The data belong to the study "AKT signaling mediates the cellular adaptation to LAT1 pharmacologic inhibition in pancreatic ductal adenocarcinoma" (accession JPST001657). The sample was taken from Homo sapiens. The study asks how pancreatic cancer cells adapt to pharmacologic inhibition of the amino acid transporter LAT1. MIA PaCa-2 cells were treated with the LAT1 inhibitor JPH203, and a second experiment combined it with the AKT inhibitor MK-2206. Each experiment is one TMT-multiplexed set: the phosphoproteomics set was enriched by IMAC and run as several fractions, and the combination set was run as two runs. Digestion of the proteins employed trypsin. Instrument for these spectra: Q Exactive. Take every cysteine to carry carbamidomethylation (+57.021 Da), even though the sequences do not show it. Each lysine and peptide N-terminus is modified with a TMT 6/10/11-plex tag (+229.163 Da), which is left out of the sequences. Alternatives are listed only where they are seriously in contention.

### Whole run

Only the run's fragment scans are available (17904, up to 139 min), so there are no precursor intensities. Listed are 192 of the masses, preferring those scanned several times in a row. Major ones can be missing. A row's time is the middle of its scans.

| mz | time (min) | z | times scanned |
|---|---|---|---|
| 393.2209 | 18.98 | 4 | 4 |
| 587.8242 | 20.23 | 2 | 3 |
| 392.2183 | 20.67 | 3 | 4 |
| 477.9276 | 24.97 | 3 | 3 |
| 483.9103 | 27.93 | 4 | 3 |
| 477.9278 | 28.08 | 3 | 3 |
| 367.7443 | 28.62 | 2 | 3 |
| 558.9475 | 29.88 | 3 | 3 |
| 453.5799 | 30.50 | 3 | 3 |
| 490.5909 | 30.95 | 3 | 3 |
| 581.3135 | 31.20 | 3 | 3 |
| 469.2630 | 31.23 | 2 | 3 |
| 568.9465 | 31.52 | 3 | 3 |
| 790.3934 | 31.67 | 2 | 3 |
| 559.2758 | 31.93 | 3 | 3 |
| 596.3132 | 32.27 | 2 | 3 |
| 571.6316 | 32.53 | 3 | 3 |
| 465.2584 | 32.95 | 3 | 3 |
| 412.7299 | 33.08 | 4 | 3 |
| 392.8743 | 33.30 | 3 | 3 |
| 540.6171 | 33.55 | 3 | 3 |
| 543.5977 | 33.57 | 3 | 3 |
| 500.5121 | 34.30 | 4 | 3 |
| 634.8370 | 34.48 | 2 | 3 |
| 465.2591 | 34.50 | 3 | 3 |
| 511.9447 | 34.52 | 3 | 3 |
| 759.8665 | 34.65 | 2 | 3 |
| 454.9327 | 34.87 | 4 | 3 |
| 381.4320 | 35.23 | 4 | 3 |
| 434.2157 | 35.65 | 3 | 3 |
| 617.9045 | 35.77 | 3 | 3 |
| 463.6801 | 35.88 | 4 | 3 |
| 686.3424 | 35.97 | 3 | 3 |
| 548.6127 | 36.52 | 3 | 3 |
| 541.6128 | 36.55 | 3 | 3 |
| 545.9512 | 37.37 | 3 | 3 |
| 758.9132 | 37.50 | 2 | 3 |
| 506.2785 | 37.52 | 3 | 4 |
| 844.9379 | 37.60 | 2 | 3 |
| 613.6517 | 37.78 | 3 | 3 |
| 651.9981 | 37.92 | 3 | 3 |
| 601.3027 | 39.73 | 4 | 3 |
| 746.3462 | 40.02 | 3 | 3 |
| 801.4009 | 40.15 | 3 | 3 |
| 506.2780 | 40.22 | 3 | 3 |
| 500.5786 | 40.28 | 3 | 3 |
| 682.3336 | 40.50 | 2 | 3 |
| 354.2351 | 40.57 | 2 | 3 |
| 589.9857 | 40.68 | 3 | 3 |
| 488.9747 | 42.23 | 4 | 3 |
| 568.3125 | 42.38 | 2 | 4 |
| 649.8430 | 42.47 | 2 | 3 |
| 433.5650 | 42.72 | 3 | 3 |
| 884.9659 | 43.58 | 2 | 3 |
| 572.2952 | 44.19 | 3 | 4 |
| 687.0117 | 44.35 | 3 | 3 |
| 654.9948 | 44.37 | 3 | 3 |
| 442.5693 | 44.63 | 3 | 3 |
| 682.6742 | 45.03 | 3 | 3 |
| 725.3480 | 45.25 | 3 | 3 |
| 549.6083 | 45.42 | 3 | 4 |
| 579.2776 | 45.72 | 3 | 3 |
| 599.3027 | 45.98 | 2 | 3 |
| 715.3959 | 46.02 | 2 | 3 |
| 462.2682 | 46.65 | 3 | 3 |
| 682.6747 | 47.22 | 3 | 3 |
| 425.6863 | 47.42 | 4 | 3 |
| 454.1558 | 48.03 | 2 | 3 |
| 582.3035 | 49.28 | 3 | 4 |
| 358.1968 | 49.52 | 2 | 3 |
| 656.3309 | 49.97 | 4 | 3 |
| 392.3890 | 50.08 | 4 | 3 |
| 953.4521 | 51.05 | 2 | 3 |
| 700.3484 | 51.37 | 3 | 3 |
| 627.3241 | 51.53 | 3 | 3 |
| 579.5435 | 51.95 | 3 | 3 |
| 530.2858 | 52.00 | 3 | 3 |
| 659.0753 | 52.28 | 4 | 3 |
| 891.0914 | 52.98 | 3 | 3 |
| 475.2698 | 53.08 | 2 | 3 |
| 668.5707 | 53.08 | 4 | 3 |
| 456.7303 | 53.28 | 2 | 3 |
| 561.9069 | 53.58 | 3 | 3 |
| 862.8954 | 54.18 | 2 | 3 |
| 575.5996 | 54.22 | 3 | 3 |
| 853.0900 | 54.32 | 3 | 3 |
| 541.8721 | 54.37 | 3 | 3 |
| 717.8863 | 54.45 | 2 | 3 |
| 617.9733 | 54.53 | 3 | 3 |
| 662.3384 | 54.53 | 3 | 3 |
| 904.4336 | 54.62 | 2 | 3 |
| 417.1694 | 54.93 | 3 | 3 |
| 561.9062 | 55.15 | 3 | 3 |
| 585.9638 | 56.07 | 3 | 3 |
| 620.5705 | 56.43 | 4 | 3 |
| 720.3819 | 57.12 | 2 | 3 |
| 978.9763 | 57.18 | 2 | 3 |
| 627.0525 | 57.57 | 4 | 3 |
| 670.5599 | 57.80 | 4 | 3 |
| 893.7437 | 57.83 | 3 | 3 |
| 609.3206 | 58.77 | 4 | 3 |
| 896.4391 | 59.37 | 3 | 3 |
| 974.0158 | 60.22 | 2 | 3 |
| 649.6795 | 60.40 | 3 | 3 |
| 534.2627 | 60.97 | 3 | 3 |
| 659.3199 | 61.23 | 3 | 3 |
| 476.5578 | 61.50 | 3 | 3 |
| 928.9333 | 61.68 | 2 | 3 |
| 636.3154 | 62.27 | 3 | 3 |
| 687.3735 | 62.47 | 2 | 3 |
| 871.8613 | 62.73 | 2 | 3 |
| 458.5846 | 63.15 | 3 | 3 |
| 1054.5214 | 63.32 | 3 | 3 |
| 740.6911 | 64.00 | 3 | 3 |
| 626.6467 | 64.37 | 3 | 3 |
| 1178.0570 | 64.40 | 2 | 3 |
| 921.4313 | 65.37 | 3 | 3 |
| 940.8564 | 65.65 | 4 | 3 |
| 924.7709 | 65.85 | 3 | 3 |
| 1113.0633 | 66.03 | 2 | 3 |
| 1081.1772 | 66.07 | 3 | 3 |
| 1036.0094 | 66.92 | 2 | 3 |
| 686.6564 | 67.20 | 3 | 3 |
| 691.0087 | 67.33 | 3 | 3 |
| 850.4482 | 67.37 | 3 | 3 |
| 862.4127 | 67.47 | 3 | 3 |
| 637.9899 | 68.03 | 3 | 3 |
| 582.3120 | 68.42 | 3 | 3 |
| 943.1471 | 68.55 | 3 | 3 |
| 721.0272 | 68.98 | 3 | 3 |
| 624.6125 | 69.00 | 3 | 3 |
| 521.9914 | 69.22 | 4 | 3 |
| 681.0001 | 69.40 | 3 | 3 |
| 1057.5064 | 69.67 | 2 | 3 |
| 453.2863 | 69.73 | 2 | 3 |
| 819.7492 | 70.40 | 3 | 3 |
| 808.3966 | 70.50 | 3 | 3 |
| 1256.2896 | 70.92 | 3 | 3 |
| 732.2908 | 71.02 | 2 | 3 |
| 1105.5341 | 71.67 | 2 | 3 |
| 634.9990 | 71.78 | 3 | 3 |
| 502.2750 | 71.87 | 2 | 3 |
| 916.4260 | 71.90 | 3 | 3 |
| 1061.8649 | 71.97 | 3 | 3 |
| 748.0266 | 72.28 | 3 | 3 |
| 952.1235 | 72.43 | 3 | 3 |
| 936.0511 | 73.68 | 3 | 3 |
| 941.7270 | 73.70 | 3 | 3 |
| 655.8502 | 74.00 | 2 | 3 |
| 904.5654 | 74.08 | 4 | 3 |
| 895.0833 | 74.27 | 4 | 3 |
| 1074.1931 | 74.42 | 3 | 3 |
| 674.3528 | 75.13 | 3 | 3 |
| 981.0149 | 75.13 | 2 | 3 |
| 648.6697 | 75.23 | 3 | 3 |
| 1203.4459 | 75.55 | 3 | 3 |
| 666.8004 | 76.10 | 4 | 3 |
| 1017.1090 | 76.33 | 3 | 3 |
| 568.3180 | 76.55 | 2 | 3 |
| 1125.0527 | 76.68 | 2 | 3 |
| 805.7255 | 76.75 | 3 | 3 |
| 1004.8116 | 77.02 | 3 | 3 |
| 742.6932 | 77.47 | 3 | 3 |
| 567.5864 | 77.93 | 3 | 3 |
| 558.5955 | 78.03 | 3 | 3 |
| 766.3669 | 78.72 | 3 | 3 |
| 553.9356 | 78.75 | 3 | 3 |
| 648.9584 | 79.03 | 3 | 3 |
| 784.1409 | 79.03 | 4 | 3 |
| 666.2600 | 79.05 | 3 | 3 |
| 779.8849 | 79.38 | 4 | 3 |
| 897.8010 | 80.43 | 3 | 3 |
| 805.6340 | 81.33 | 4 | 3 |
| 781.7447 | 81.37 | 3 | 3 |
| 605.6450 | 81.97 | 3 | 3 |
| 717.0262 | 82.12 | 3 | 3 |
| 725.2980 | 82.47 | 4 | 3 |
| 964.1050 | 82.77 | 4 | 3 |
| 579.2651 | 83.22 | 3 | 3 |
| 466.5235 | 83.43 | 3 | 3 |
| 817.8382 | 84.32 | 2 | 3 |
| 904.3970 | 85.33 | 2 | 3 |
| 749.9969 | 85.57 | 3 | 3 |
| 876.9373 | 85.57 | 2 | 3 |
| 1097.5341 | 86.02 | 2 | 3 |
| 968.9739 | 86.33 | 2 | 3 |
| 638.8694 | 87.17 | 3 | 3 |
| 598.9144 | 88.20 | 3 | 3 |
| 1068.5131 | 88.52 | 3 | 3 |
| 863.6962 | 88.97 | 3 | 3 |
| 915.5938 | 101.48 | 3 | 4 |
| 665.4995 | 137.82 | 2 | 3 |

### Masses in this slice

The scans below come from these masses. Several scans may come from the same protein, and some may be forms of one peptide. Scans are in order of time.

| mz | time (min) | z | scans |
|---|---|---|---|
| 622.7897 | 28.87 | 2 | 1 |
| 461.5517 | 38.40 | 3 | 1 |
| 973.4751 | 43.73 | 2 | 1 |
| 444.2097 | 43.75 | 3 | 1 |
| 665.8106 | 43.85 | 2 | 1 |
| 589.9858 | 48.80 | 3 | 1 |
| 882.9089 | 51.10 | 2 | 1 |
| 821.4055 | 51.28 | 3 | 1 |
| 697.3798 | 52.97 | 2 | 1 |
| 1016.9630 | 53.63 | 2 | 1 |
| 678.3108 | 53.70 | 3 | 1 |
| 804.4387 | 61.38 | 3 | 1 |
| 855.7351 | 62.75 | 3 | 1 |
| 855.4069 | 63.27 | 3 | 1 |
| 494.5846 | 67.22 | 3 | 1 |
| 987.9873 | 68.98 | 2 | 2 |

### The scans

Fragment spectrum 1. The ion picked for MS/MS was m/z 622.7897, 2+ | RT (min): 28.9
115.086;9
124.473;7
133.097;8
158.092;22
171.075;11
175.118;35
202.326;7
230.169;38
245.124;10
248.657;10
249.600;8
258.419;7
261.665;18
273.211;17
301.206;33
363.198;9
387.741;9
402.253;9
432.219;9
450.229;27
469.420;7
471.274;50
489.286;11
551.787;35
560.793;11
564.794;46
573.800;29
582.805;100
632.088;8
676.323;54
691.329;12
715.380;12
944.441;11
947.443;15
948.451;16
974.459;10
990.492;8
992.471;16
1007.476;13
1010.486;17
Labelled peaks: 158.092 -> y1-NH3; 175.118 -> y1; 230.169 -> intact tag; 245.124 -> y2-NH3; 273.211 -> a1; 301.206 -> b1; 363.198 -> y3; 402.253 -> b2; 432.219 -> y4-H2O; 450.229 -> y4; 471.274 -> b3-H3PO4; 573.800 -> p-H3PO4(2+); 676.323 -> y6
Putative peptide: ATS(+79.97)PESTSR - 0.95

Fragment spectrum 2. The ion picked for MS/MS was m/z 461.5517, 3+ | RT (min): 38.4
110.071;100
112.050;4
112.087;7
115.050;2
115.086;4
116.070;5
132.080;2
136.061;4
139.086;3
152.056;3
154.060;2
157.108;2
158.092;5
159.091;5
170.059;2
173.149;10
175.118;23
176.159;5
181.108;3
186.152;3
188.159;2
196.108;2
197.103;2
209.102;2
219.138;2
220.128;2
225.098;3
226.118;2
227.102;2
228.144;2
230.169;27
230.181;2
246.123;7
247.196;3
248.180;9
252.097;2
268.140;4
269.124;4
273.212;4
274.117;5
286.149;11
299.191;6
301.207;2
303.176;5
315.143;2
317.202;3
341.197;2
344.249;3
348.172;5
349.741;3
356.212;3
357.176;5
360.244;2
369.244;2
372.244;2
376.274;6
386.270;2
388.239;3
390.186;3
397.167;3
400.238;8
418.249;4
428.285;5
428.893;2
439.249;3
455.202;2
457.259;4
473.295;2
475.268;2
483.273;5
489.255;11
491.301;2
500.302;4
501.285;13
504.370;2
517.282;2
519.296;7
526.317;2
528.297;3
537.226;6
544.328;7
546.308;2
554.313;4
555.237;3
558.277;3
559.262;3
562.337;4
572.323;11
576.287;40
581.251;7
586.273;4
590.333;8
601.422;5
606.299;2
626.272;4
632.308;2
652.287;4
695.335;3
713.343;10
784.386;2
Labelled peaks: 110.071 -> immonium H; 112.087 -> immonium R-NH3; 157.108 -> y1-H2O; 158.092 -> y1-NH3; 159.091 -> immonium W; 175.118 -> y1; 181.108 -> internal-AH-CO; 197.103 -> internal-HS-CO; 209.102 -> internal-AH; 225.098 -> internal-HS; 230.169 -> intact tag; 246.123 -> internal-SW-CO; 274.117 -> internal-SW; 286.149 -> y2-NH3; 303.176 -> y2; 315.143 -> internal-WQ; 348.172 -> y5-H2O(2+); 357.176 -> y5(2+); 397.167 -> b1; 400.238 -> b2-H3PO4; 428.893 -> p-H3PO4(3+); 489.255 -> y3; 501.285 -> b3-H3PO4; 558.277 -> y4-H2O; 559.262 -> y4-NH3; 572.323 -> b4-H3PO4; 576.287 -> y4; 581.251 -> b3-H2O; 652.287 -> b4-H2O; 695.335 -> y5-H2O; 713.343 -> y5; 784.386 -> y6
Putative peptide: S(+79.97)TTAHSWQR - 0.45 or ST(+79.97)TAHSWQR - 0.30 or STT(+79.97)AHSWQR - 0.25
The site of the modification is ambiguous.

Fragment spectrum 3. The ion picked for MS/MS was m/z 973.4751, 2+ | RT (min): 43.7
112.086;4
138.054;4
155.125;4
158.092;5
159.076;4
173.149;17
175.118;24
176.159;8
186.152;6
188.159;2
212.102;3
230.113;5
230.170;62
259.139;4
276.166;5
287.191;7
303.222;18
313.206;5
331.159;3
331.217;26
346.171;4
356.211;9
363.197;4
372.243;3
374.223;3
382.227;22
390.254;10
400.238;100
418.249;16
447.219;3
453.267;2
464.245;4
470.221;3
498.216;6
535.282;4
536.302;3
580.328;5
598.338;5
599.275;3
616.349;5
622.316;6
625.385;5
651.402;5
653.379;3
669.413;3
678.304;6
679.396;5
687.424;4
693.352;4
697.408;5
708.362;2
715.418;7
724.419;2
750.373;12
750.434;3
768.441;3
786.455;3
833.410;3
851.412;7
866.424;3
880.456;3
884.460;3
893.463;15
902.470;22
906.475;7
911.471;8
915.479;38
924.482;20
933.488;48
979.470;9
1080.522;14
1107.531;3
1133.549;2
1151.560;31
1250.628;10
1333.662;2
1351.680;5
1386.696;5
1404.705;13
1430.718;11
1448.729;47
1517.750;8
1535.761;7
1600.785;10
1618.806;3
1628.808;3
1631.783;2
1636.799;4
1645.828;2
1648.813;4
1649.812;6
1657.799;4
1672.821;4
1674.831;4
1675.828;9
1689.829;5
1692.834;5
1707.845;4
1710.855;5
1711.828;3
Labelled peaks: 112.086 -> immonium R-NH3; 158.092 -> y1-NH3; 159.076 -> internal-TG; 175.118 -> y1; 212.102 -> internal-TQ-H2O; 230.113 -> internal-TQ; 230.170 -> intact tag; 259.139 -> y2-NH3; 276.166 -> y2; 303.222 -> a1; 331.159 -> internal-TQT; 331.217 -> b1; 346.171 -> y3-NH3; 363.197 -> y3; 400.238 -> b2-H3PO4; 447.219 -> y4-NH3; 464.245 -> y4; 470.221 -> a2; 498.216 -> b2; 535.282 -> y5; 598.338 -> b4-H3PO4; 622.316 -> y6; 678.304 -> b4-H2O; 693.352 -> y7; 697.408 -> b5-H3PO4; 750.373 -> y8; 768.441 -> b6-H3PO4; 833.410 -> y9-H2O; 851.412 -> y9; 866.424 -> b6; 924.482 -> p-H3PO4(2+); 979.470 -> y10; 1080.522 -> y11; 1133.549 -> y12-H2O; 1151.560 -> y12; 1250.628 -> y13; 1333.662 -> y14-H2O; 1351.680 -> y14; 1430.718 -> y15-H2O; 1448.729 -> y15; 1517.750 -> y16-H3PO4
Putative peptide: TS(+79.97)PTVATQTGASATSTR - 0.98

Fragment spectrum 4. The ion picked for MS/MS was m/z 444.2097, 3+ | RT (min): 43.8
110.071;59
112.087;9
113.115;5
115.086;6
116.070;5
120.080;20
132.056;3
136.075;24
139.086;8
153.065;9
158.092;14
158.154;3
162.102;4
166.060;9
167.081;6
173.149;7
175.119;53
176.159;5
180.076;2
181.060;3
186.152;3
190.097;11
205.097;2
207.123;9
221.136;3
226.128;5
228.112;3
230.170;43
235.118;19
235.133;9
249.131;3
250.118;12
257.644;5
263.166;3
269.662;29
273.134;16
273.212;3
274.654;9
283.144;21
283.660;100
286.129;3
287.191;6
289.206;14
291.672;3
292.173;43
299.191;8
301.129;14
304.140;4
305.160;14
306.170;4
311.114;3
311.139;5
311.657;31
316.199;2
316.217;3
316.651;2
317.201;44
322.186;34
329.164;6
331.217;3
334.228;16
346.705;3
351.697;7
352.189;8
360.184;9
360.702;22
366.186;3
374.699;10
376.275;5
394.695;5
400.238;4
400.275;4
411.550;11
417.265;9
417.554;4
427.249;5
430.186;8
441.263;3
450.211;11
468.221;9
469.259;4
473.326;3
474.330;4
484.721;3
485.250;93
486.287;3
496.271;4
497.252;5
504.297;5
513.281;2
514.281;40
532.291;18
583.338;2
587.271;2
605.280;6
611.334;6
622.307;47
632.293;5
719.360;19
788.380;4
Labelled peaks: 110.071 -> immonium H; 112.087 -> immonium R-NH3; 120.080 -> immonium F; 136.075 -> immonium Y; 158.092 -> y1-NH3; 175.119 -> y1; 207.123 -> internal-PH-CO; 230.170 -> intact tag; 235.118 -> internal-PH; 273.134 -> internal-HY-CO; 283.144 -> internal-YF-CO; 289.206 -> a1; 301.129 -> internal-HY; 305.160 -> y2-NH3; 311.139 -> internal-YF; 311.657 -> y4(2+); 317.201 -> b1; 322.186 -> y2; 360.184 -> y5(2+); 374.699 -> b5-H3PO4(2+); 394.695 -> y6-H3PO4(2+); 411.550 -> p-H3PO4(3+); 417.265 -> a2; 427.249 -> b2-H2O; 468.221 -> y3-NH3; 485.250 -> y3; 514.281 -> b3-H3PO4; 605.280 -> y4-NH3; 611.334 -> b4-H3PO4; 622.307 -> y4; 719.360 -> y5; 788.380 -> y6-H3PO4
Putative peptide: SQS(+79.97)PHYFR - 0.99

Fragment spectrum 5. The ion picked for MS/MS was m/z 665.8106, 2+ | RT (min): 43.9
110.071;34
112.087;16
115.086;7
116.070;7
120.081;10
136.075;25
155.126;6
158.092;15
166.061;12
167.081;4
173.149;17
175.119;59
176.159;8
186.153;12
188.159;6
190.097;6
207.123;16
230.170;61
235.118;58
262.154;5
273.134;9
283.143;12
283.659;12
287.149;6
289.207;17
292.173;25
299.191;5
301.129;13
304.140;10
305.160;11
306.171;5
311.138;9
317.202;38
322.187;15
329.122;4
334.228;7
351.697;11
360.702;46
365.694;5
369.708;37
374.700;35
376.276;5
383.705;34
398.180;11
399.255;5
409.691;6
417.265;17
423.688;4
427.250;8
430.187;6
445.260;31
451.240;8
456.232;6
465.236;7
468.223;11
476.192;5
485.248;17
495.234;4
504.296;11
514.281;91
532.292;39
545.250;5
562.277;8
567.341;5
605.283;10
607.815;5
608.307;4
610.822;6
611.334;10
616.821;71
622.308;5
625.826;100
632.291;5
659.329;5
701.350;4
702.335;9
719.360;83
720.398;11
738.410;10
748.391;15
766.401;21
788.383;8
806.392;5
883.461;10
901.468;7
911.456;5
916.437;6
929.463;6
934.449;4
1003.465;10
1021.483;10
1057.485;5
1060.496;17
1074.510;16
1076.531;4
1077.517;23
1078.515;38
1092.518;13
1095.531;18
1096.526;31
The same neutral mass as scan 4, at another charge and at about the same time. Shared peaks include scan 4's b1, y1, y2, y3, y4 and y5.
Labelled peaks: 110.071 -> immonium H; 112.087 -> immonium R-NH3; 120.081 -> immonium F; 136.075 -> immonium Y; 158.092 -> y1-NH3; 175.119 -> y1; 207.123 -> internal-PH-CO; 230.170 -> intact tag; 235.118 -> internal-PH; 273.134 -> internal-HY-CO; 283.143 -> internal-YF-CO; 289.207 -> a1; 301.129 -> internal-HY; 305.160 -> y2-NH3; 311.138 -> internal-YF; 317.202 -> b1; 322.187 -> y2; 374.700 -> b5-H3PO4(2+); 398.180 -> internal-PHY; 417.265 -> a2; 423.688 -> b5(2+); 427.250 -> b2-H2O; 445.260 -> b2; 456.232 -> b6-H3PO4(2+); 468.223 -> y3-NH3; 485.248 -> y3; 514.281 -> b3-H3PO4; 545.250 -> internal-PHYF; 605.283 -> y4-NH3; 611.334 -> b4-H3PO4; 616.821 -> p-H3PO4(2+); 622.308 -> y4; 702.335 -> y5-NH3; 719.360 -> y5; 748.391 -> b5-H3PO4; 788.383 -> y6-H3PO4; 911.456 -> b6-H3PO4; 916.437 -> y7-H3PO4
Putative peptide: SQS(+79.97)PHYFR - 0.99

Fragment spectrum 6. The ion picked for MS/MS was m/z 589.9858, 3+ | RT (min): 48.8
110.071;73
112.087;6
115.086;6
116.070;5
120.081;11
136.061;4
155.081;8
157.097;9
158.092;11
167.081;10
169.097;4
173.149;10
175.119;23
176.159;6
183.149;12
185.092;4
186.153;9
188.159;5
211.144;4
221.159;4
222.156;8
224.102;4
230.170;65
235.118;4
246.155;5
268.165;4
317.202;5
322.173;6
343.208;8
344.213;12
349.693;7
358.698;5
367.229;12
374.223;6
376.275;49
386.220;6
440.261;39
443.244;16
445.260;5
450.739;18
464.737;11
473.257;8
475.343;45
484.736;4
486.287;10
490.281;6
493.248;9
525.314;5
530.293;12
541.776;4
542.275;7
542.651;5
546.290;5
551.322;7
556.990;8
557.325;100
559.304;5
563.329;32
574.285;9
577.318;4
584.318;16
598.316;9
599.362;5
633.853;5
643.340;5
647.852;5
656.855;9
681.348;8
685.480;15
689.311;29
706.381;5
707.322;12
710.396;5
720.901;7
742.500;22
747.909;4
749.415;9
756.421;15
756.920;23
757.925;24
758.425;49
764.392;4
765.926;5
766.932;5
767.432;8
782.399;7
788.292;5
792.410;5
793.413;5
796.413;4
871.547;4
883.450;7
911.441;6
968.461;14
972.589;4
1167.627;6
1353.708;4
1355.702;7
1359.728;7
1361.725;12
Labelled peaks: 112.087 -> immonium R-NH3; 230.170 -> intact tag; 268.165 -> internal-GPI; 344.213 -> b1; 349.693 -> b4-H3PO4(2+); 376.275 -> y1; 445.260 -> a2; 464.737 -> b6-H3PO4(2+); 473.257 -> b2; 475.343 -> y2; 493.248 -> b7-H3PO4(2+); 541.776 -> b8-H3PO4(2+); 542.275 -> b3-H3PO4; 557.325 -> p-H3PO4(3+); 598.316 -> b9-H3PO4(2+); 599.362 -> y9-H3PO4(2+); 647.852 -> b10-H3PO4(2+); 685.480 -> y4; 742.500 -> y5; 871.547 -> y6; 972.589 -> y7
Putative peptide: NES(+79.97)RTEGPIVK - 0.90 or NESRT(+79.97)EGPIVK - 0.10
The site of the modification is ambiguous.

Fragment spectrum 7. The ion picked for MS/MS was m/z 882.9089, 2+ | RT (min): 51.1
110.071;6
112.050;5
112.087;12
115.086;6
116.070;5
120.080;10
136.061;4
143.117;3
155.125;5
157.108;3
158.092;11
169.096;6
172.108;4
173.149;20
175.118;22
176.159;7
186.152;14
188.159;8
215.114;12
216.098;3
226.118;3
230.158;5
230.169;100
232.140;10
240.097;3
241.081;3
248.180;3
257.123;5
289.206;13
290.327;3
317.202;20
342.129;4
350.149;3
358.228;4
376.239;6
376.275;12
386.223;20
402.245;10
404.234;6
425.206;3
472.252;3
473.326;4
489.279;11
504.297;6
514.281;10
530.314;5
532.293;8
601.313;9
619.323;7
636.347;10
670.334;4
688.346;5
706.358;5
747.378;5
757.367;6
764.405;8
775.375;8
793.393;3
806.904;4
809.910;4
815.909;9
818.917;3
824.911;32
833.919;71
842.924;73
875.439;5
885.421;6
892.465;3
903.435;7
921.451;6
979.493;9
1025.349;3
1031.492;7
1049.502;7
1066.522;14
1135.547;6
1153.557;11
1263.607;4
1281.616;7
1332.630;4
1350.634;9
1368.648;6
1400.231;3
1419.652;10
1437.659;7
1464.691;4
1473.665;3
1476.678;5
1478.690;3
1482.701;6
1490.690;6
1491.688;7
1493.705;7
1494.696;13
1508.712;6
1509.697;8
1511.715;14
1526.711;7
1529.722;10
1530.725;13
Labelled peaks: 112.087 -> immonium R-NH3; 120.080 -> immonium F; 157.108 -> y1-H2O; 158.092 -> y1-NH3; 175.118 -> y1; 215.114 -> y2-NH3; 230.169 -> intact tag; 232.140 -> y2; 289.206 -> a1; 317.202 -> b1; 376.239 -> a2; 386.223 -> b2-H2O; 402.245 -> y4; 404.234 -> b2; 472.252 -> y5-NH3; 489.279 -> y5; 504.297 -> a3; 514.281 -> b3-H2O; 532.293 -> b3; 601.313 -> b4-H3PO4; 619.323 -> y6-NH3; 636.347 -> y6; 688.346 -> b5-H3PO4; 747.378 -> y7-NH3; 764.405 -> y7; 775.375 -> b6-H3PO4; 833.919 -> p-H3PO4(2+); 875.439 -> y8-NH3; 892.465 -> y8; 903.435 -> b7-H3PO4; 979.493 -> y9; 1031.492 -> b8-H3PO4; 1049.502 -> y10-NH3; 1066.522 -> y10; 1135.547 -> y11-H3PO4; 1263.607 -> y12-H3PO4; 1350.634 -> y13-H3PO4
Putative peptide: SSQS(+79.97)SSQQFSGIGR - 0.75 or SS(+79.97)QSSSQQFSGIGR - 0.15
The site of the modification is ambiguous.

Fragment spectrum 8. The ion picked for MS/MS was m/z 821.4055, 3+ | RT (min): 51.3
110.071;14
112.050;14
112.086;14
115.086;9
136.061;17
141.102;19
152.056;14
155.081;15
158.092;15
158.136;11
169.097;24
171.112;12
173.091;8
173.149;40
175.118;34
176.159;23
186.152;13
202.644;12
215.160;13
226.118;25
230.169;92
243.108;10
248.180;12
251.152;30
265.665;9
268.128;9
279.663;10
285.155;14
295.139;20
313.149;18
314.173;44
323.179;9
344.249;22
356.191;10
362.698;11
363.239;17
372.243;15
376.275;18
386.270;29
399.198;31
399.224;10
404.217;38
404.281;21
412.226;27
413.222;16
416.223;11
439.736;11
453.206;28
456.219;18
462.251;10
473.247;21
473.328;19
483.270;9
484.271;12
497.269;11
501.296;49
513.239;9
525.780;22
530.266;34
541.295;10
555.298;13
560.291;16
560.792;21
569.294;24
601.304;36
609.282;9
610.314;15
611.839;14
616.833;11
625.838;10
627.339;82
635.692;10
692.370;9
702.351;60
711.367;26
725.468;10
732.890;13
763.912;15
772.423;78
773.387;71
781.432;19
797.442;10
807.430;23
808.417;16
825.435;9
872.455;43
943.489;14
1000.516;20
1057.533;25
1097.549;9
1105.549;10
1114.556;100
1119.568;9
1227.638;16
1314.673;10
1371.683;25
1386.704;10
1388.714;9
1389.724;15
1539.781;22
Labelled peaks: 112.086 -> immonium R-NH3; 141.102 -> internal-PA-CO; 155.081 -> internal-GP; 158.092 -> y1-NH3; 169.097 -> internal-PA; 171.112 -> internal-LG; 173.091 -> internal-AT; 175.118 -> y1; 226.118 -> internal-PAG; 230.169 -> intact tag; 243.108 -> internal-GGGA; 251.152 -> b2(2+); 279.663 -> b3(2+); 285.155 -> internal-LGGG; 313.149 -> internal-PAGS; 314.173 -> b4-H3PO4(2+); 362.698 -> b5-H3PO4(2+); 386.270 -> b1; 399.198 -> y4-NH3; 413.222 -> b6-H3PO4(2+); 416.223 -> y4; 453.206 -> b6-H2O(2+); 456.219 -> y5-NH3; 473.247 -> y5; 484.271 -> b2-NH3; 497.269 -> b8-H3PO4(2+); 501.296 -> b2; 513.239 -> y6-NH3; 525.780 -> b9-H3PO4(2+); 530.266 -> y6; 541.295 -> b3-NH3; 569.294 -> b10-H3PO4(2+); 601.304 -> y7; 609.282 -> b10-H2O(2+); 625.838 -> b11-H3PO4(2+); 627.339 -> b4-H3PO4; 702.351 -> y8; 711.367 -> b14-H3PO4(2+); 773.387 -> y9; 825.435 -> b6-H3PO4; 872.455 -> y10; 943.489 -> y11; 1000.516 -> y12; 1057.533 -> y13; 1114.556 -> y14; 1227.638 -> y15; 1314.673 -> y16; 1371.683 -> y17; 1539.781 -> y19
Putative peptide: RN(+0.98)GS(+79.97)PTPAGSLGGGAVATAGGPGSR - 0.90

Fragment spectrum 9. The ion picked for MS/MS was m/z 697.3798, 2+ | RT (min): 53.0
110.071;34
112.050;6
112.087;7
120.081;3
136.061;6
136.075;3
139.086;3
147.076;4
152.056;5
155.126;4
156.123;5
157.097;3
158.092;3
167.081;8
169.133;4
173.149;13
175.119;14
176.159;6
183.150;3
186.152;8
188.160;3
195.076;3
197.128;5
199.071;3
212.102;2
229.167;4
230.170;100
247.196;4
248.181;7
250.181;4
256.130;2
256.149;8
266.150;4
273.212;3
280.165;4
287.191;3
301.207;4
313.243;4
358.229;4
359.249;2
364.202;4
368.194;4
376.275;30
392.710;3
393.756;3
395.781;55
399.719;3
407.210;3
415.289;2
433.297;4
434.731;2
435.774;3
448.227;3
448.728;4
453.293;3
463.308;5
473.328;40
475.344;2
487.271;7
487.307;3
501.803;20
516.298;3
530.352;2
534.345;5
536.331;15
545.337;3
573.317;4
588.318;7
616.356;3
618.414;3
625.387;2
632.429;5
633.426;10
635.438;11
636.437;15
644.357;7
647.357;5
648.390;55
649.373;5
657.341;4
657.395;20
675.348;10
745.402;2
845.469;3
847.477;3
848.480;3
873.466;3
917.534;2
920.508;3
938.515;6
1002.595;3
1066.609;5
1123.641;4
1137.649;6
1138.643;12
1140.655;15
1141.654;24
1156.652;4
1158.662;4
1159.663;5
Labelled peaks: none made
Putative peptide: unassigned

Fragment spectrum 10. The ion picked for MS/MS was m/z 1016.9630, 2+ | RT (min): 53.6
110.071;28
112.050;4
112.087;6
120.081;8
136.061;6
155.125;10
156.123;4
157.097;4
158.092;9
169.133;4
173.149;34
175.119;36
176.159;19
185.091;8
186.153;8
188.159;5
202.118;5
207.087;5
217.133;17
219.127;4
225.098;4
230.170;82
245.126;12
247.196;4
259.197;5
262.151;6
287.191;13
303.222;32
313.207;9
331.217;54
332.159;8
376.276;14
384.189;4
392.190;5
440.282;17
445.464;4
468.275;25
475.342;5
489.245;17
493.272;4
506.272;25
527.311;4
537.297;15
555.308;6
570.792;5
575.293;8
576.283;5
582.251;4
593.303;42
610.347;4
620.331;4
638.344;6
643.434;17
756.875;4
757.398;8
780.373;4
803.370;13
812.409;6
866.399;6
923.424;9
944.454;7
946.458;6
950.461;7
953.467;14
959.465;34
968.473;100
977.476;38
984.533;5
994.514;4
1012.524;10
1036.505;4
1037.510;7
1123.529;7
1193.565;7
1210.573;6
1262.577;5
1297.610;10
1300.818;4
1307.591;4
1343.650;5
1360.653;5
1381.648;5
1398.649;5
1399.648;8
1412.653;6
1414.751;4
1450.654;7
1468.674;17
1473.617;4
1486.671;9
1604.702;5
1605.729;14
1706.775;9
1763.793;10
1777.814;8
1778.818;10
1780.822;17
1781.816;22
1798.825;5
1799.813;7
Labelled peaks: 110.071 -> immonium H; 112.087 -> immonium R-NH3; 120.081 -> immonium F; 158.092 -> y1-NH3; 175.119 -> y1; 230.170 -> intact tag; 245.126 -> y2-NH3; 262.151 -> y2; 303.222 -> a1; 331.217 -> b1; 332.159 -> internal-SPF; 392.190 -> y3-NH3; 440.282 -> a2; 468.275 -> b2; 489.245 -> y4-NH3; 506.272 -> y4; 537.297 -> b3-H3PO4; 575.293 -> y5-H2O; 576.283 -> y5-NH3; 593.303 -> y5; 638.344 -> b4-H3PO4; 812.409 -> b6-H3PO4; 866.399 -> y8; 923.424 -> y9; 1012.524 -> b8-H3PO4; 1036.505 -> y10; 1123.529 -> y11; 1210.573 -> y12; 1297.610 -> y13; 1398.649 -> y14
Putative peptide: THS(+79.97)TSSSLGSGESPFSR - 0.75 or THST(+79.97)SSSLGSGESPFSR - 0.20
The site of the modification is ambiguous.

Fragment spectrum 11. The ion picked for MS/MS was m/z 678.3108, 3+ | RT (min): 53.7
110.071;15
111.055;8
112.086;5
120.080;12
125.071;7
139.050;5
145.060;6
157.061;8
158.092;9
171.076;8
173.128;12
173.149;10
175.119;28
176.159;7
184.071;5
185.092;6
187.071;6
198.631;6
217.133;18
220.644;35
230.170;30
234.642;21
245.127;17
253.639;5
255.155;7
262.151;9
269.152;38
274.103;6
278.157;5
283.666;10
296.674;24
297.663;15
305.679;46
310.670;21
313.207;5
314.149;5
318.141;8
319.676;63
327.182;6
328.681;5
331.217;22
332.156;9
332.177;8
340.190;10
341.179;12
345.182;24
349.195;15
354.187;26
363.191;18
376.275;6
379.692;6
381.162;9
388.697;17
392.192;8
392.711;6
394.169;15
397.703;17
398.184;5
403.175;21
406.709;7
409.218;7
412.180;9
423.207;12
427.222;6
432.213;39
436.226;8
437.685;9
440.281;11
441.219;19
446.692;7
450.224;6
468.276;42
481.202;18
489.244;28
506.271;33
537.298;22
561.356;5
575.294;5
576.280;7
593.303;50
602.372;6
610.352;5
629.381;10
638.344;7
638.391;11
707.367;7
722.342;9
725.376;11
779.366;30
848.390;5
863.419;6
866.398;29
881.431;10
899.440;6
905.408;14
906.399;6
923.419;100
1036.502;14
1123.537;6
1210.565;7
Labelled peaks: 110.071 -> immonium H; 112.086 -> immonium R-NH3; 120.080 -> immonium F; 145.060 -> internal-GS; 158.092 -> y1-NH3; 175.119 -> y1; 185.092 -> internal-SP; 187.071 -> internal-GE; 230.170 -> intact tag; 234.642 -> b2(2+); 245.127 -> y2-NH3; 253.639 -> y4(2+); 262.151 -> y2; 269.152 -> b3-H3PO4(2+); 274.103 -> internal-SGE; 318.141 -> b3(2+); 319.676 -> b4-H3PO4(2+); 331.217 -> b1; 363.191 -> b5-H3PO4(2+); 392.192 -> y3-NH3; 403.175 -> b5-H2O(2+); 406.709 -> b6-H3PO4(2+); 409.218 -> y3; 412.180 -> b5(2+); 440.281 -> a2; 446.692 -> b6-H2O(2+); 450.224 -> b7-H3PO4(2+); 468.276 -> b2; 489.244 -> y4-NH3; 506.271 -> y4; 537.298 -> b3-H3PO4; 575.294 -> y5-H2O; 576.280 -> y5-NH3; 593.303 -> y5; 638.344 -> b4-H3PO4; 722.342 -> y6; 725.376 -> b5-H3PO4; 779.366 -> y7; 848.390 -> y8-H2O; 866.398 -> y8; 899.440 -> b7-H3PO4; 905.408 -> y9-H2O; 906.399 -> y9-NH3; 923.419 -> y9; 1036.502 -> y10; 1123.537 -> y11; 1210.565 -> y12
Putative peptide: THS(+79.97)TSSSLGSGESPFSR - 0.85 or THST(+79.97)SSSLGSGESPFSR - 0.10 or THSTS(+79.97)SSLGSGESPFSR - 0.05
The site of the modification is ambiguous.

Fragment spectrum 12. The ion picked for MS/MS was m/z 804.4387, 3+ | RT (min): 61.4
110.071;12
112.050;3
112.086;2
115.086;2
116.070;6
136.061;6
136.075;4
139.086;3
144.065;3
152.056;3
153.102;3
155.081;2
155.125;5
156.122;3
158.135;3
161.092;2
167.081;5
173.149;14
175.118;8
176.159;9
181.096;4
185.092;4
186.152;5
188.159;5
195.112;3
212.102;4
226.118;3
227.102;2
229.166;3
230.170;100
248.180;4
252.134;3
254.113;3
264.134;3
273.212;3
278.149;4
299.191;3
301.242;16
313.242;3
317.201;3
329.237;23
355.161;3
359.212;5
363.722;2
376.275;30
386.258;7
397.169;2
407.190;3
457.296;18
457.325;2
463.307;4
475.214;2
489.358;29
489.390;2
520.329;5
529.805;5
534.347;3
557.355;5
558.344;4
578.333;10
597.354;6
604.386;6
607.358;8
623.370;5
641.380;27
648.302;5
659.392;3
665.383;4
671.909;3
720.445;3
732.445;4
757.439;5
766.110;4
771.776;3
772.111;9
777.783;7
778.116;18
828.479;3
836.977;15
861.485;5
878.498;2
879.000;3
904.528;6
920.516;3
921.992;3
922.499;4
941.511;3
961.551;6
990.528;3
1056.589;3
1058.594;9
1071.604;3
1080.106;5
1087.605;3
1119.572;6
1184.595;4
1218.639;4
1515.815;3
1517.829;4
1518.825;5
Labelled peaks: 230.170 -> intact tag; 301.242 -> a1; 329.237 -> b1; 376.275 -> y1; 457.296 -> b2; 489.358 -> y2; 558.344 -> b3; 604.386 -> y3; 641.380 -> b4-H3PO4; 732.445 -> y4; 771.776 -> p-H3PO4(3+); 836.977 -> y10(2+); 861.485 -> y5; 878.498 -> y11-H3PO4(2+); 879.000 -> y11-H3PO4(2+) M+1; 941.511 -> internal-PKVEEE; 990.528 -> y6; 1119.572 -> y7; 1218.639 -> y8
Putative peptide: VQTT(+79.97)PKVEEEQDLK - 0.99

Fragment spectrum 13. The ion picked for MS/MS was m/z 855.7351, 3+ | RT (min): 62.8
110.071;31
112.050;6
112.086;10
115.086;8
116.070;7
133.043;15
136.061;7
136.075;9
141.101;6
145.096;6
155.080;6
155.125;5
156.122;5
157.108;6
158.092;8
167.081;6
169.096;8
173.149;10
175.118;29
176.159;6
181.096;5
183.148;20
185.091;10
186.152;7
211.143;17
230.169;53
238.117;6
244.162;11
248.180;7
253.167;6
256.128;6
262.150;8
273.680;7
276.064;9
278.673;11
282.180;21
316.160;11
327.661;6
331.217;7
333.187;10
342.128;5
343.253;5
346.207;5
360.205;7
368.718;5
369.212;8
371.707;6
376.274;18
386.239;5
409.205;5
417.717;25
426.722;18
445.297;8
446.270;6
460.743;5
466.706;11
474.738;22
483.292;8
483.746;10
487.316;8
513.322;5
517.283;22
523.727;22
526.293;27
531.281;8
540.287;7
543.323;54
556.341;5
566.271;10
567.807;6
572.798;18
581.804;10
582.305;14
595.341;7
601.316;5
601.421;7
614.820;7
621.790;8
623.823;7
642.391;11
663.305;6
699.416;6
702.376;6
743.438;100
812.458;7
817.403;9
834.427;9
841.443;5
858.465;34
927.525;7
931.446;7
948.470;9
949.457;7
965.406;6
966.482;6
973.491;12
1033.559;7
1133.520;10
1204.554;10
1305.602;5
Labelled peaks: 112.086 -> immonium R-NH3; 133.043 -> immonium C(cam); 136.075 -> immonium Y; 157.108 -> y1-H2O; 158.092 -> y1-NH3; 175.118 -> y1; 230.169 -> intact tag; 244.162 -> b2(2+); 262.150 -> y2; 278.673 -> b3-H3PO4(2+); 282.180 -> internal-PLA; 316.160 -> y3-NH3; 327.661 -> b3(2+); 331.217 -> b1; 333.187 -> y3; 360.205 -> b4-H3PO4(2+); 369.212 -> internal-PLAS; 417.717 -> b5-H3PO4(2+); 446.270 -> y4; 466.706 -> b5(2+); 474.738 -> b6-H3PO4(2+); 487.316 -> b2; 523.727 -> b6(2+); 526.293 -> y5-NH3; 531.281 -> b7-H3PO4(2+); 543.323 -> y5; 556.341 -> b3-H3PO4; 581.804 -> b8-H3PO4(2+); 582.305 -> b8-H3PO4(2+) M+1; 621.790 -> b8-H2O(2+); 642.391 -> y6; 743.438 -> y7; 834.427 -> b5-H3PO4; 948.470 -> b6-H3PO4
Putative peptide: TRS(+79.97)YDNLTTACDNTVPLASR picked at isotope +1 - 0.99

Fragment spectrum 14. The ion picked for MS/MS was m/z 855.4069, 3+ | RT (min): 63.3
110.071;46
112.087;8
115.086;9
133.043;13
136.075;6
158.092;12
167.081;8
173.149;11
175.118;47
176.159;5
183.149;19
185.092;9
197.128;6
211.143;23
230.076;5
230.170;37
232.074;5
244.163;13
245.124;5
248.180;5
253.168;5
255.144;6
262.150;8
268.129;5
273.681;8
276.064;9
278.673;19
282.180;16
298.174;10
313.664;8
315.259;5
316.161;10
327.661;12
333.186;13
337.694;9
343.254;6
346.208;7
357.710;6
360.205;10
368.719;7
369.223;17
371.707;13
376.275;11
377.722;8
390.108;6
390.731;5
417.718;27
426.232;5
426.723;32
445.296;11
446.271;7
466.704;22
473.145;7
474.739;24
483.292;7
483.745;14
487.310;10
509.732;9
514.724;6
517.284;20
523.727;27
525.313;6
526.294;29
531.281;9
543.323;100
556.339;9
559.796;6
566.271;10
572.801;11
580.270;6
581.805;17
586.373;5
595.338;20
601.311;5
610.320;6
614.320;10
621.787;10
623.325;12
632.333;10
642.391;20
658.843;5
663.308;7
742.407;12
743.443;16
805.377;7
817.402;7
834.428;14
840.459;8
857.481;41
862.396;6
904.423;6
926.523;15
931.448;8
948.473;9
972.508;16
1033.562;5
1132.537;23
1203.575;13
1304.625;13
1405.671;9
Labelled peaks: 112.087 -> immonium R-NH3; 133.043 -> immonium C(cam); 136.075 -> immonium Y; 158.092 -> y1-NH3; 175.118 -> y1; 183.149 -> internal-PL-CO; 197.128 -> internal-VP; 211.143 -> internal-PL; 230.076 -> internal-DN; 230.170 -> intact tag; 232.074 -> internal-AC; 244.163 -> b2(2+); 245.124 -> y2-NH3; 262.150 -> y2; 276.064 -> internal-CD; 278.673 -> b3-H3PO4(2+); 282.180 -> internal-PLA; 298.174 -> internal-TVP; 316.161 -> y3-NH3; 327.661 -> b3(2+); 333.186 -> y3; 360.205 -> b4-H3PO4(2+); 390.108 -> internal-CDN; 417.718 -> b5-H3PO4(2+); 446.271 -> y4; 466.704 -> b5(2+); 474.739 -> b6-H3PO4(2+); 514.724 -> b6-H2O(2+); 523.727 -> b6(2+); 525.313 -> y5-H2O; 526.294 -> y5-NH3; 531.281 -> b7-H3PO4(2+); 543.323 -> y5; 556.339 -> b3-H3PO4; 580.270 -> b7(2+); 581.805 -> b8-H3PO4(2+); 621.787 -> b8-H2O(2+); 632.333 -> b9-H3PO4(2+); 642.391 -> y6; 743.443 -> y7; 805.377 -> b12-H3PO4(2+); 834.428 -> b5-H3PO4; 840.459 -> y8-NH3; 857.481 -> y8; 862.396 -> b13-H3PO4(2+); 948.473 -> b6-H3PO4; 972.508 -> y9; 1132.537 -> y10; 1203.575 -> y11; 1304.625 -> y12; 1405.671 -> y13
Putative peptide: TRS(+79.97)YDNLTTACDNTVPLASR - 0.95 or T(+79.97)RSYDNLTTACDNTVPLASR - 0.05
The site of the modification is ambiguous.

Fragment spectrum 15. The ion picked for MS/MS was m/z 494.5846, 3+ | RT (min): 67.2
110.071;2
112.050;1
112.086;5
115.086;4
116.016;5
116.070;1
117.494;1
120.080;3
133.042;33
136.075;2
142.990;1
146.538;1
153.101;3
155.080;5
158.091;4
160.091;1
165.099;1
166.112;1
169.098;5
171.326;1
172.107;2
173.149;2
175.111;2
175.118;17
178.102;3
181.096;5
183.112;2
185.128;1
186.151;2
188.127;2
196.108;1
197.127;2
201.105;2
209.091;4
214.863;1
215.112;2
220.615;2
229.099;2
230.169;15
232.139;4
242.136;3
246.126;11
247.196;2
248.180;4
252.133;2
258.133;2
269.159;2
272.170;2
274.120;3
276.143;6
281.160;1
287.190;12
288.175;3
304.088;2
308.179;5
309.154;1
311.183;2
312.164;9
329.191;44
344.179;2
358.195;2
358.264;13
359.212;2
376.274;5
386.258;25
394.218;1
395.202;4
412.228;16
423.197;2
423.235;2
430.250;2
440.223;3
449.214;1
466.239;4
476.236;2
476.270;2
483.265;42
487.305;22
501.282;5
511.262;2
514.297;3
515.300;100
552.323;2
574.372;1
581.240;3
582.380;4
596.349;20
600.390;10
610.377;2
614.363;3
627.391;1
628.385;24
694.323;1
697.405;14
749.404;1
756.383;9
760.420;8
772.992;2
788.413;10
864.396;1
Labelled peaks: 112.086 -> immonium R-NH3; 133.042 -> immonium C(cam); 155.080 -> internal-PG; 158.091 -> y1-NH3; 165.099 -> y3(2+); 175.118 -> y1; 185.128 -> internal-IA; 215.112 -> y2-NH3; 230.169 -> intact tag; 232.139 -> y2; 242.136 -> y5-H3PO4(2+); 246.126 -> internal-IC-CO; 274.120 -> internal-IC; 287.190 -> b1; 311.183 -> y3-H2O; 312.164 -> y3-NH3; 329.191 -> y3; 358.264 -> a2; 386.258 -> b2; 412.228 -> y4-H3PO4; 483.265 -> y5-H3PO4; 487.305 -> a3; 515.300 -> b3; 581.240 -> y5; 596.349 -> y6-H3PO4; 600.390 -> a4; 610.377 -> b4-H2O; 628.385 -> b4; 694.323 -> y6; 756.383 -> y7-H3PO4; 760.420 -> a5; 788.413 -> b5
Putative peptide: GVEICIAT(+79.97)PGR - 0.99

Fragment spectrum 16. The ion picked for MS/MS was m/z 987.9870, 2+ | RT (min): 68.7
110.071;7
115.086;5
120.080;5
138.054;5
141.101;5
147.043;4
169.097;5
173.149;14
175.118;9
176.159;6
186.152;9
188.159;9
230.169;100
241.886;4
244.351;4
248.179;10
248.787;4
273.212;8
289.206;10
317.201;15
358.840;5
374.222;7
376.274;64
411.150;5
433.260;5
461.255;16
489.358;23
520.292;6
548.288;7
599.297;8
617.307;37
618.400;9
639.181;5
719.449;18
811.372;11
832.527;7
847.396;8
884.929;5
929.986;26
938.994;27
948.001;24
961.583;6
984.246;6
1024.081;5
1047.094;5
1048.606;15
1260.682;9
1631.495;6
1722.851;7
Labelled peaks: 230.169 -> intact tag; 289.206 -> a1; 317.201 -> b1; 374.222 -> b2; 376.274 -> y1; 433.260 -> a3; 461.255 -> b3; 489.358 -> y2; 520.292 -> a4; 548.288 -> b4; 617.307 -> b5-H3PO4; 618.400 -> y3; 719.449 -> y4; 832.527 -> y5; 938.994 -> p-H3PO4(2+); 961.583 -> y6; 1048.606 -> y7; 1260.682 -> y9
Putative peptide: SGSSS(+79.97)PDSEITELK - 0.98

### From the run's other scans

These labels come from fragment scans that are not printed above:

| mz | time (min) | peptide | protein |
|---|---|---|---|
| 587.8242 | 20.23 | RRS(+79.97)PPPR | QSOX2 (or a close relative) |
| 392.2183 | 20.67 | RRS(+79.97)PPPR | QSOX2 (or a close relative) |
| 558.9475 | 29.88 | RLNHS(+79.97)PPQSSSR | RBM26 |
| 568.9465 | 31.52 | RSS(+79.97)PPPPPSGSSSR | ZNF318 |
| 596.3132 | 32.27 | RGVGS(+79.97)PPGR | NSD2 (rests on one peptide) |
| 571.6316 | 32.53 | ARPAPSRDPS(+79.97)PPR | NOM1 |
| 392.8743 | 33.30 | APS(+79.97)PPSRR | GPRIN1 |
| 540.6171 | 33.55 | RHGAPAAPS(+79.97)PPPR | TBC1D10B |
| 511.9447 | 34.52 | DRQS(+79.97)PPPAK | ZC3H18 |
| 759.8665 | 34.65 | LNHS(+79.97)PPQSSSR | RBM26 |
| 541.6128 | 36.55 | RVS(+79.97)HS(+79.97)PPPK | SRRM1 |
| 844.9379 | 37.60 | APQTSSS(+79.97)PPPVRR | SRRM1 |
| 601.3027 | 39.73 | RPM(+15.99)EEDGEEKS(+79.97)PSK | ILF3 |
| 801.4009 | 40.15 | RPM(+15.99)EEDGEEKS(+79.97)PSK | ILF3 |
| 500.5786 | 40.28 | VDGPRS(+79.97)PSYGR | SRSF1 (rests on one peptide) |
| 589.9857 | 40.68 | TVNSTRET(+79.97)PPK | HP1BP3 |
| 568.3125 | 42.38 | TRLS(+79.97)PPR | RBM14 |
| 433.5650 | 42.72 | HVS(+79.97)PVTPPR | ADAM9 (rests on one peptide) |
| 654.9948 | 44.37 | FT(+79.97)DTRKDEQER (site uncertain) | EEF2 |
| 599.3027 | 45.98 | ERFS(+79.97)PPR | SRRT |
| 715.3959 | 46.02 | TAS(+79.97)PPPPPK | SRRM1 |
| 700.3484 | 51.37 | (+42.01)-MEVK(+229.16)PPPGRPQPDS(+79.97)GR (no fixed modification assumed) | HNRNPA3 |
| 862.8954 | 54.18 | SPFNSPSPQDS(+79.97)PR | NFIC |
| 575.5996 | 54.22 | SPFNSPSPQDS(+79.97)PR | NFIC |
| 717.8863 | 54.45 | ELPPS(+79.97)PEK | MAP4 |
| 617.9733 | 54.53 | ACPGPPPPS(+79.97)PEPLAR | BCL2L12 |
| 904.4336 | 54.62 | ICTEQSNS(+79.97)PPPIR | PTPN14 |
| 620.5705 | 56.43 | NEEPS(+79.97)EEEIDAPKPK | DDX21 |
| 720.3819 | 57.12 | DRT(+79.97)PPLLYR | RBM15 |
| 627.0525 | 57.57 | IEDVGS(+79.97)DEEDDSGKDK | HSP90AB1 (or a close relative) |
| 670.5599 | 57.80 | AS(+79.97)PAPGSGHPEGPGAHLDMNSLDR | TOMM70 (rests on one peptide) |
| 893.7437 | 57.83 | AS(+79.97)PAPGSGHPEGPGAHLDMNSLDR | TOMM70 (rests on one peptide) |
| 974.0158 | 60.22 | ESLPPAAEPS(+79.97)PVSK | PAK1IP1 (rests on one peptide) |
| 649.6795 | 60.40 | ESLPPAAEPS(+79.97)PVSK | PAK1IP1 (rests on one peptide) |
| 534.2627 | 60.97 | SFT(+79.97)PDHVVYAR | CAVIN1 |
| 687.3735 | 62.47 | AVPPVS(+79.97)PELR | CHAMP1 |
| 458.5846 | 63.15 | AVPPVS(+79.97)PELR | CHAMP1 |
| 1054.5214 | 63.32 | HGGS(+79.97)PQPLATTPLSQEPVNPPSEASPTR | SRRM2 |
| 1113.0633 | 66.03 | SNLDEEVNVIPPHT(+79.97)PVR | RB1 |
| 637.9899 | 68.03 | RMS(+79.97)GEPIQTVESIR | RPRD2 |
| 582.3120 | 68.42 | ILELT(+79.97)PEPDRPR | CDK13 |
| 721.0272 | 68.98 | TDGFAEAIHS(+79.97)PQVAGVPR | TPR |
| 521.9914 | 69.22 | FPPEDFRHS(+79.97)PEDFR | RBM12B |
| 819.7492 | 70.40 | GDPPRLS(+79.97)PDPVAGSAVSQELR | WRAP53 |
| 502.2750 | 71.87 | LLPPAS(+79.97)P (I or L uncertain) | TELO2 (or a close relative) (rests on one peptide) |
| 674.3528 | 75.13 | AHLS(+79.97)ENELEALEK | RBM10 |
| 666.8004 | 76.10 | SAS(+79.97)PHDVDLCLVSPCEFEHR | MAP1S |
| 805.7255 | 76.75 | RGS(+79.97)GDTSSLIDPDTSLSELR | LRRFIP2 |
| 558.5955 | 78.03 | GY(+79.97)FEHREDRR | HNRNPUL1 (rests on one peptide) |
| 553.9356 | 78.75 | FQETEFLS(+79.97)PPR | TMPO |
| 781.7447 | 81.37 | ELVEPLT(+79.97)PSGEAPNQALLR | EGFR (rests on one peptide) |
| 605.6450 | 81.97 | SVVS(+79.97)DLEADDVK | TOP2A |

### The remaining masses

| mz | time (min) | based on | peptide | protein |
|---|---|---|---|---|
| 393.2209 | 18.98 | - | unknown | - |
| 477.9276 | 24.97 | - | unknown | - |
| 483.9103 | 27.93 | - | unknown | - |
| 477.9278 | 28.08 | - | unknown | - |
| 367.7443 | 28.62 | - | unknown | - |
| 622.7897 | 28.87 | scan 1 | ATS(+79.97)PESTSR | FNBP4 |
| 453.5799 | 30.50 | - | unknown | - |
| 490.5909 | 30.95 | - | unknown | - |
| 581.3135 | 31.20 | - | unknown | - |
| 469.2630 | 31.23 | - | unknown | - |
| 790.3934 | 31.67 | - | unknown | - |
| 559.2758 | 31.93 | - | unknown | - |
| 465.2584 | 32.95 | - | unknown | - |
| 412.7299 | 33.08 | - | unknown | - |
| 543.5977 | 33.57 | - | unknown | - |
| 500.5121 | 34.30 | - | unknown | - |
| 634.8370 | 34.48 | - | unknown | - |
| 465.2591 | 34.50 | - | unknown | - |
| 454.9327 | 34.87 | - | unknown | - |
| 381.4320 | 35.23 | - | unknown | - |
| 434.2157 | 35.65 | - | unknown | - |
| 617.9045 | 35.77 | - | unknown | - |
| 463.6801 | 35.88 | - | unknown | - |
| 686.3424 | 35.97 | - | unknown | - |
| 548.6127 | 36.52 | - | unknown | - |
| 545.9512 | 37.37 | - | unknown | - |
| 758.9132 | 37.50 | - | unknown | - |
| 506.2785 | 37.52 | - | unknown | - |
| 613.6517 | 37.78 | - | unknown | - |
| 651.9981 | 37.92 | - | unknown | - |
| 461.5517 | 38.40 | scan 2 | S(+79.97)TTAHSWQR (site uncertain) | GPATCH8 |
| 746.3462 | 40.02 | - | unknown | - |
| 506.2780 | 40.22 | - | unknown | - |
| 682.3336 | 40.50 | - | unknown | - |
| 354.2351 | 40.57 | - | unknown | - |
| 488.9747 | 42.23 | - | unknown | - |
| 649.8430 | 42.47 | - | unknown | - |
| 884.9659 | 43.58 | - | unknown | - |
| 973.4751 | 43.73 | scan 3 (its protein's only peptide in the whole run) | TS(+79.97)PTVATQTGASATSTR | FAM117B (rests on one peptide) |
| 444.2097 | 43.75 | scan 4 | SQS(+79.97)PHYFR | GPATCH8 |
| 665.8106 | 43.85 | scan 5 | SQS(+79.97)PHYFR | GPATCH8 |
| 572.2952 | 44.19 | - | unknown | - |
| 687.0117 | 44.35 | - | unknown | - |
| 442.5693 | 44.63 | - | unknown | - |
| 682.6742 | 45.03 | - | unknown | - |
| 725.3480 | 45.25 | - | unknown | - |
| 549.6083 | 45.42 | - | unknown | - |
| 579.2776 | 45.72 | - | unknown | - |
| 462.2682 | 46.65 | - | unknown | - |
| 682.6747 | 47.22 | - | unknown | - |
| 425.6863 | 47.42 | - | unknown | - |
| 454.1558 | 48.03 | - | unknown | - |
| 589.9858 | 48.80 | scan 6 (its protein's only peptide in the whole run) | NES(+79.97)RTEGPIVK (site uncertain) | ADNP2 (rests on one peptide) |
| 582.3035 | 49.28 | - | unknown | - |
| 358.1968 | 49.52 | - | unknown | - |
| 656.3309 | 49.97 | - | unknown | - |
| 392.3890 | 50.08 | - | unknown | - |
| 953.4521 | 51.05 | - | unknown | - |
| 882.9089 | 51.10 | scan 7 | SSQS(+79.97)SSQQFSGIGR (site uncertain) | DDX17 |
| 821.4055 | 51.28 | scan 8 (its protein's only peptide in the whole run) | RN(+0.98)GS(+79.97)PTPAGSLGGGAVATAGGPGSR | FAM117B (rests on one peptide) |
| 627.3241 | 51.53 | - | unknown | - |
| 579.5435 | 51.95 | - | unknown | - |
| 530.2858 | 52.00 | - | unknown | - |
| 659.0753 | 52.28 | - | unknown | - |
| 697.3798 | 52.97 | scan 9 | unknown | - |
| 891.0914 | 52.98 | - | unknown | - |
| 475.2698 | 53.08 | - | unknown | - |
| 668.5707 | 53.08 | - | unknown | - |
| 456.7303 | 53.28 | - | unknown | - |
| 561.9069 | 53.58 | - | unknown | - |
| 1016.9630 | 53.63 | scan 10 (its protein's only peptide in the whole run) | THS(+79.97)TSSSLGSGESPFSR (site uncertain) | NDRG3 (rests on one peptide) |
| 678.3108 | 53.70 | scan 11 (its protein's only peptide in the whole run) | THS(+79.97)TSSSLGSGESPFSR (site uncertain) | NDRG3 (rests on one peptide) |
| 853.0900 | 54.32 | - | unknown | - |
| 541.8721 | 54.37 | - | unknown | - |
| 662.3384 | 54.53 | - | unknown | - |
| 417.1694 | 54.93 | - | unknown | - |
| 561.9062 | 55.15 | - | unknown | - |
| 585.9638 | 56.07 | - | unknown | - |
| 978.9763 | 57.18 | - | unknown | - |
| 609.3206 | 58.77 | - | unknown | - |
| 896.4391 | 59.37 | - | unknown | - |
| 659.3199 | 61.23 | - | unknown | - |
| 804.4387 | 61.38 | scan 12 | VQTT(+79.97)PKVEEEQDLK | FNBP4 |
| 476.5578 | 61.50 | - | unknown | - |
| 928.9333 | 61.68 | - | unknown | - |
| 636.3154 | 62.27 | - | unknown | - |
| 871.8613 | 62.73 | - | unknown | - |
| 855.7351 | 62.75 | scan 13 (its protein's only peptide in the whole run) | TRS(+79.97)YDNLTTACDNTVPLASR picked at isotope +1 | MTMR3 (rests on one peptide) |
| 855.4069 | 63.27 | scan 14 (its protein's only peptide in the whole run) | TRS(+79.97)YDNLTTACDNTVPLASR (site uncertain) | MTMR3 (rests on one peptide) |
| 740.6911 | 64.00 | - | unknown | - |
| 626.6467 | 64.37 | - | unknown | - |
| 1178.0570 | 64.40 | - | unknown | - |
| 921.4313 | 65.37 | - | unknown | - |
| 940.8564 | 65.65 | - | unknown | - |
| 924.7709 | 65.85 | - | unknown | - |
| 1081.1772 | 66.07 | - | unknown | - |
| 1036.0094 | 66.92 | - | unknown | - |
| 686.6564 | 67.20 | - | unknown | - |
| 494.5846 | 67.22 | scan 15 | GVEICIAT(+79.97)PGR | DDX17 (or a close relative) |
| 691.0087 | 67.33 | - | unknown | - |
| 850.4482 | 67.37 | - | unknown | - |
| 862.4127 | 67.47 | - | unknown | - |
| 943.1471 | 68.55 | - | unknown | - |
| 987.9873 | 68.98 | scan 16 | SGSSS(+79.97)PDSEITELK | CTPS1 |
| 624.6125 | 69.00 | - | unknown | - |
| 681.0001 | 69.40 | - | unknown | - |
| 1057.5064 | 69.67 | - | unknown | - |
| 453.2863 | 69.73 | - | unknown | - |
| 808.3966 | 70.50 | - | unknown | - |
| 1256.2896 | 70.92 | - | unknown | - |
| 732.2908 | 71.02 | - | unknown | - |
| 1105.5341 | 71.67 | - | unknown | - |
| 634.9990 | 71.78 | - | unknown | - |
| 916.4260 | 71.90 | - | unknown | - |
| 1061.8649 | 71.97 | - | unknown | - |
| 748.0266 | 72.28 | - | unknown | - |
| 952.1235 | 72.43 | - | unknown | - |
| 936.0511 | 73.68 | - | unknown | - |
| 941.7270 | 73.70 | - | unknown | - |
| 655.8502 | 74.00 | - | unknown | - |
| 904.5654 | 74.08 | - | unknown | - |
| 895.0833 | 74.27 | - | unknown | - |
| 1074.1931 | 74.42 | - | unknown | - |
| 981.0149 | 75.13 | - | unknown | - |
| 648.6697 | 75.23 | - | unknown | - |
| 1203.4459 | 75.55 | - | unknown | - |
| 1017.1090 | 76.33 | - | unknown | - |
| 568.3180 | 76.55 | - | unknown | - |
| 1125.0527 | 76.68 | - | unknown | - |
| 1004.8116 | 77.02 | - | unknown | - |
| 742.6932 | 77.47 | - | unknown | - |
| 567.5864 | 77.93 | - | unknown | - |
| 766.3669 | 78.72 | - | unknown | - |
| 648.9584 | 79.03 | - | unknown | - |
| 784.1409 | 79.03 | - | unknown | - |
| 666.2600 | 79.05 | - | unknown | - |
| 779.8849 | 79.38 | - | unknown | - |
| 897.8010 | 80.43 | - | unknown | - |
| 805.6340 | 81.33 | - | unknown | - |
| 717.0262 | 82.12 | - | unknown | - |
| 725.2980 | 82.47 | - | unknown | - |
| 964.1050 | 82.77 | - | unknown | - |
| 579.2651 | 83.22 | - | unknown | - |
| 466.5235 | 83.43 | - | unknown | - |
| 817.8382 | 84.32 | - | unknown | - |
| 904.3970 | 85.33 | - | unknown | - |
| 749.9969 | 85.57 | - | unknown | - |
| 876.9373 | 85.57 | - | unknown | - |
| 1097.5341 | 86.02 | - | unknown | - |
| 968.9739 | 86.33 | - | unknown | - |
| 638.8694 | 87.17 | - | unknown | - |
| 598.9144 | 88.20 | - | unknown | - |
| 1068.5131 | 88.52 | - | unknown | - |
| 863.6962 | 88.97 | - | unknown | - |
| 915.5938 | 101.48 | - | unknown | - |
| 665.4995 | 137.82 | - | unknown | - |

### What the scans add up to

- Scans 1 and 12: 2 peptides of Formin-binding protein 4 (FNBP4, Q8N3X1). These scans cover residues 462-470 and 514-527 of its 1017 residues.
- Scans 2, 4 and 5: 2 peptides of G patch domain-containing protein 8 (GPATCH8, Q9UKJ3). These scans cover residues 976-984 and 1033-1040 of its 1502 residues.
- Scans 3 and 8: 2 peptides of Protein FAM117B (FAM117B, Q6P1L5). These scans cover residues 7-31 and 105-121 of its 589 residues.
- Scans 7 and 15: 2 peptides of Probable ATP-dependent RNA helicase DDX17 (DDX17, Q92841). These scans cover residues 294-304 and 671-684 of its 729 residues. 1 of the peptides could also come from a close relative.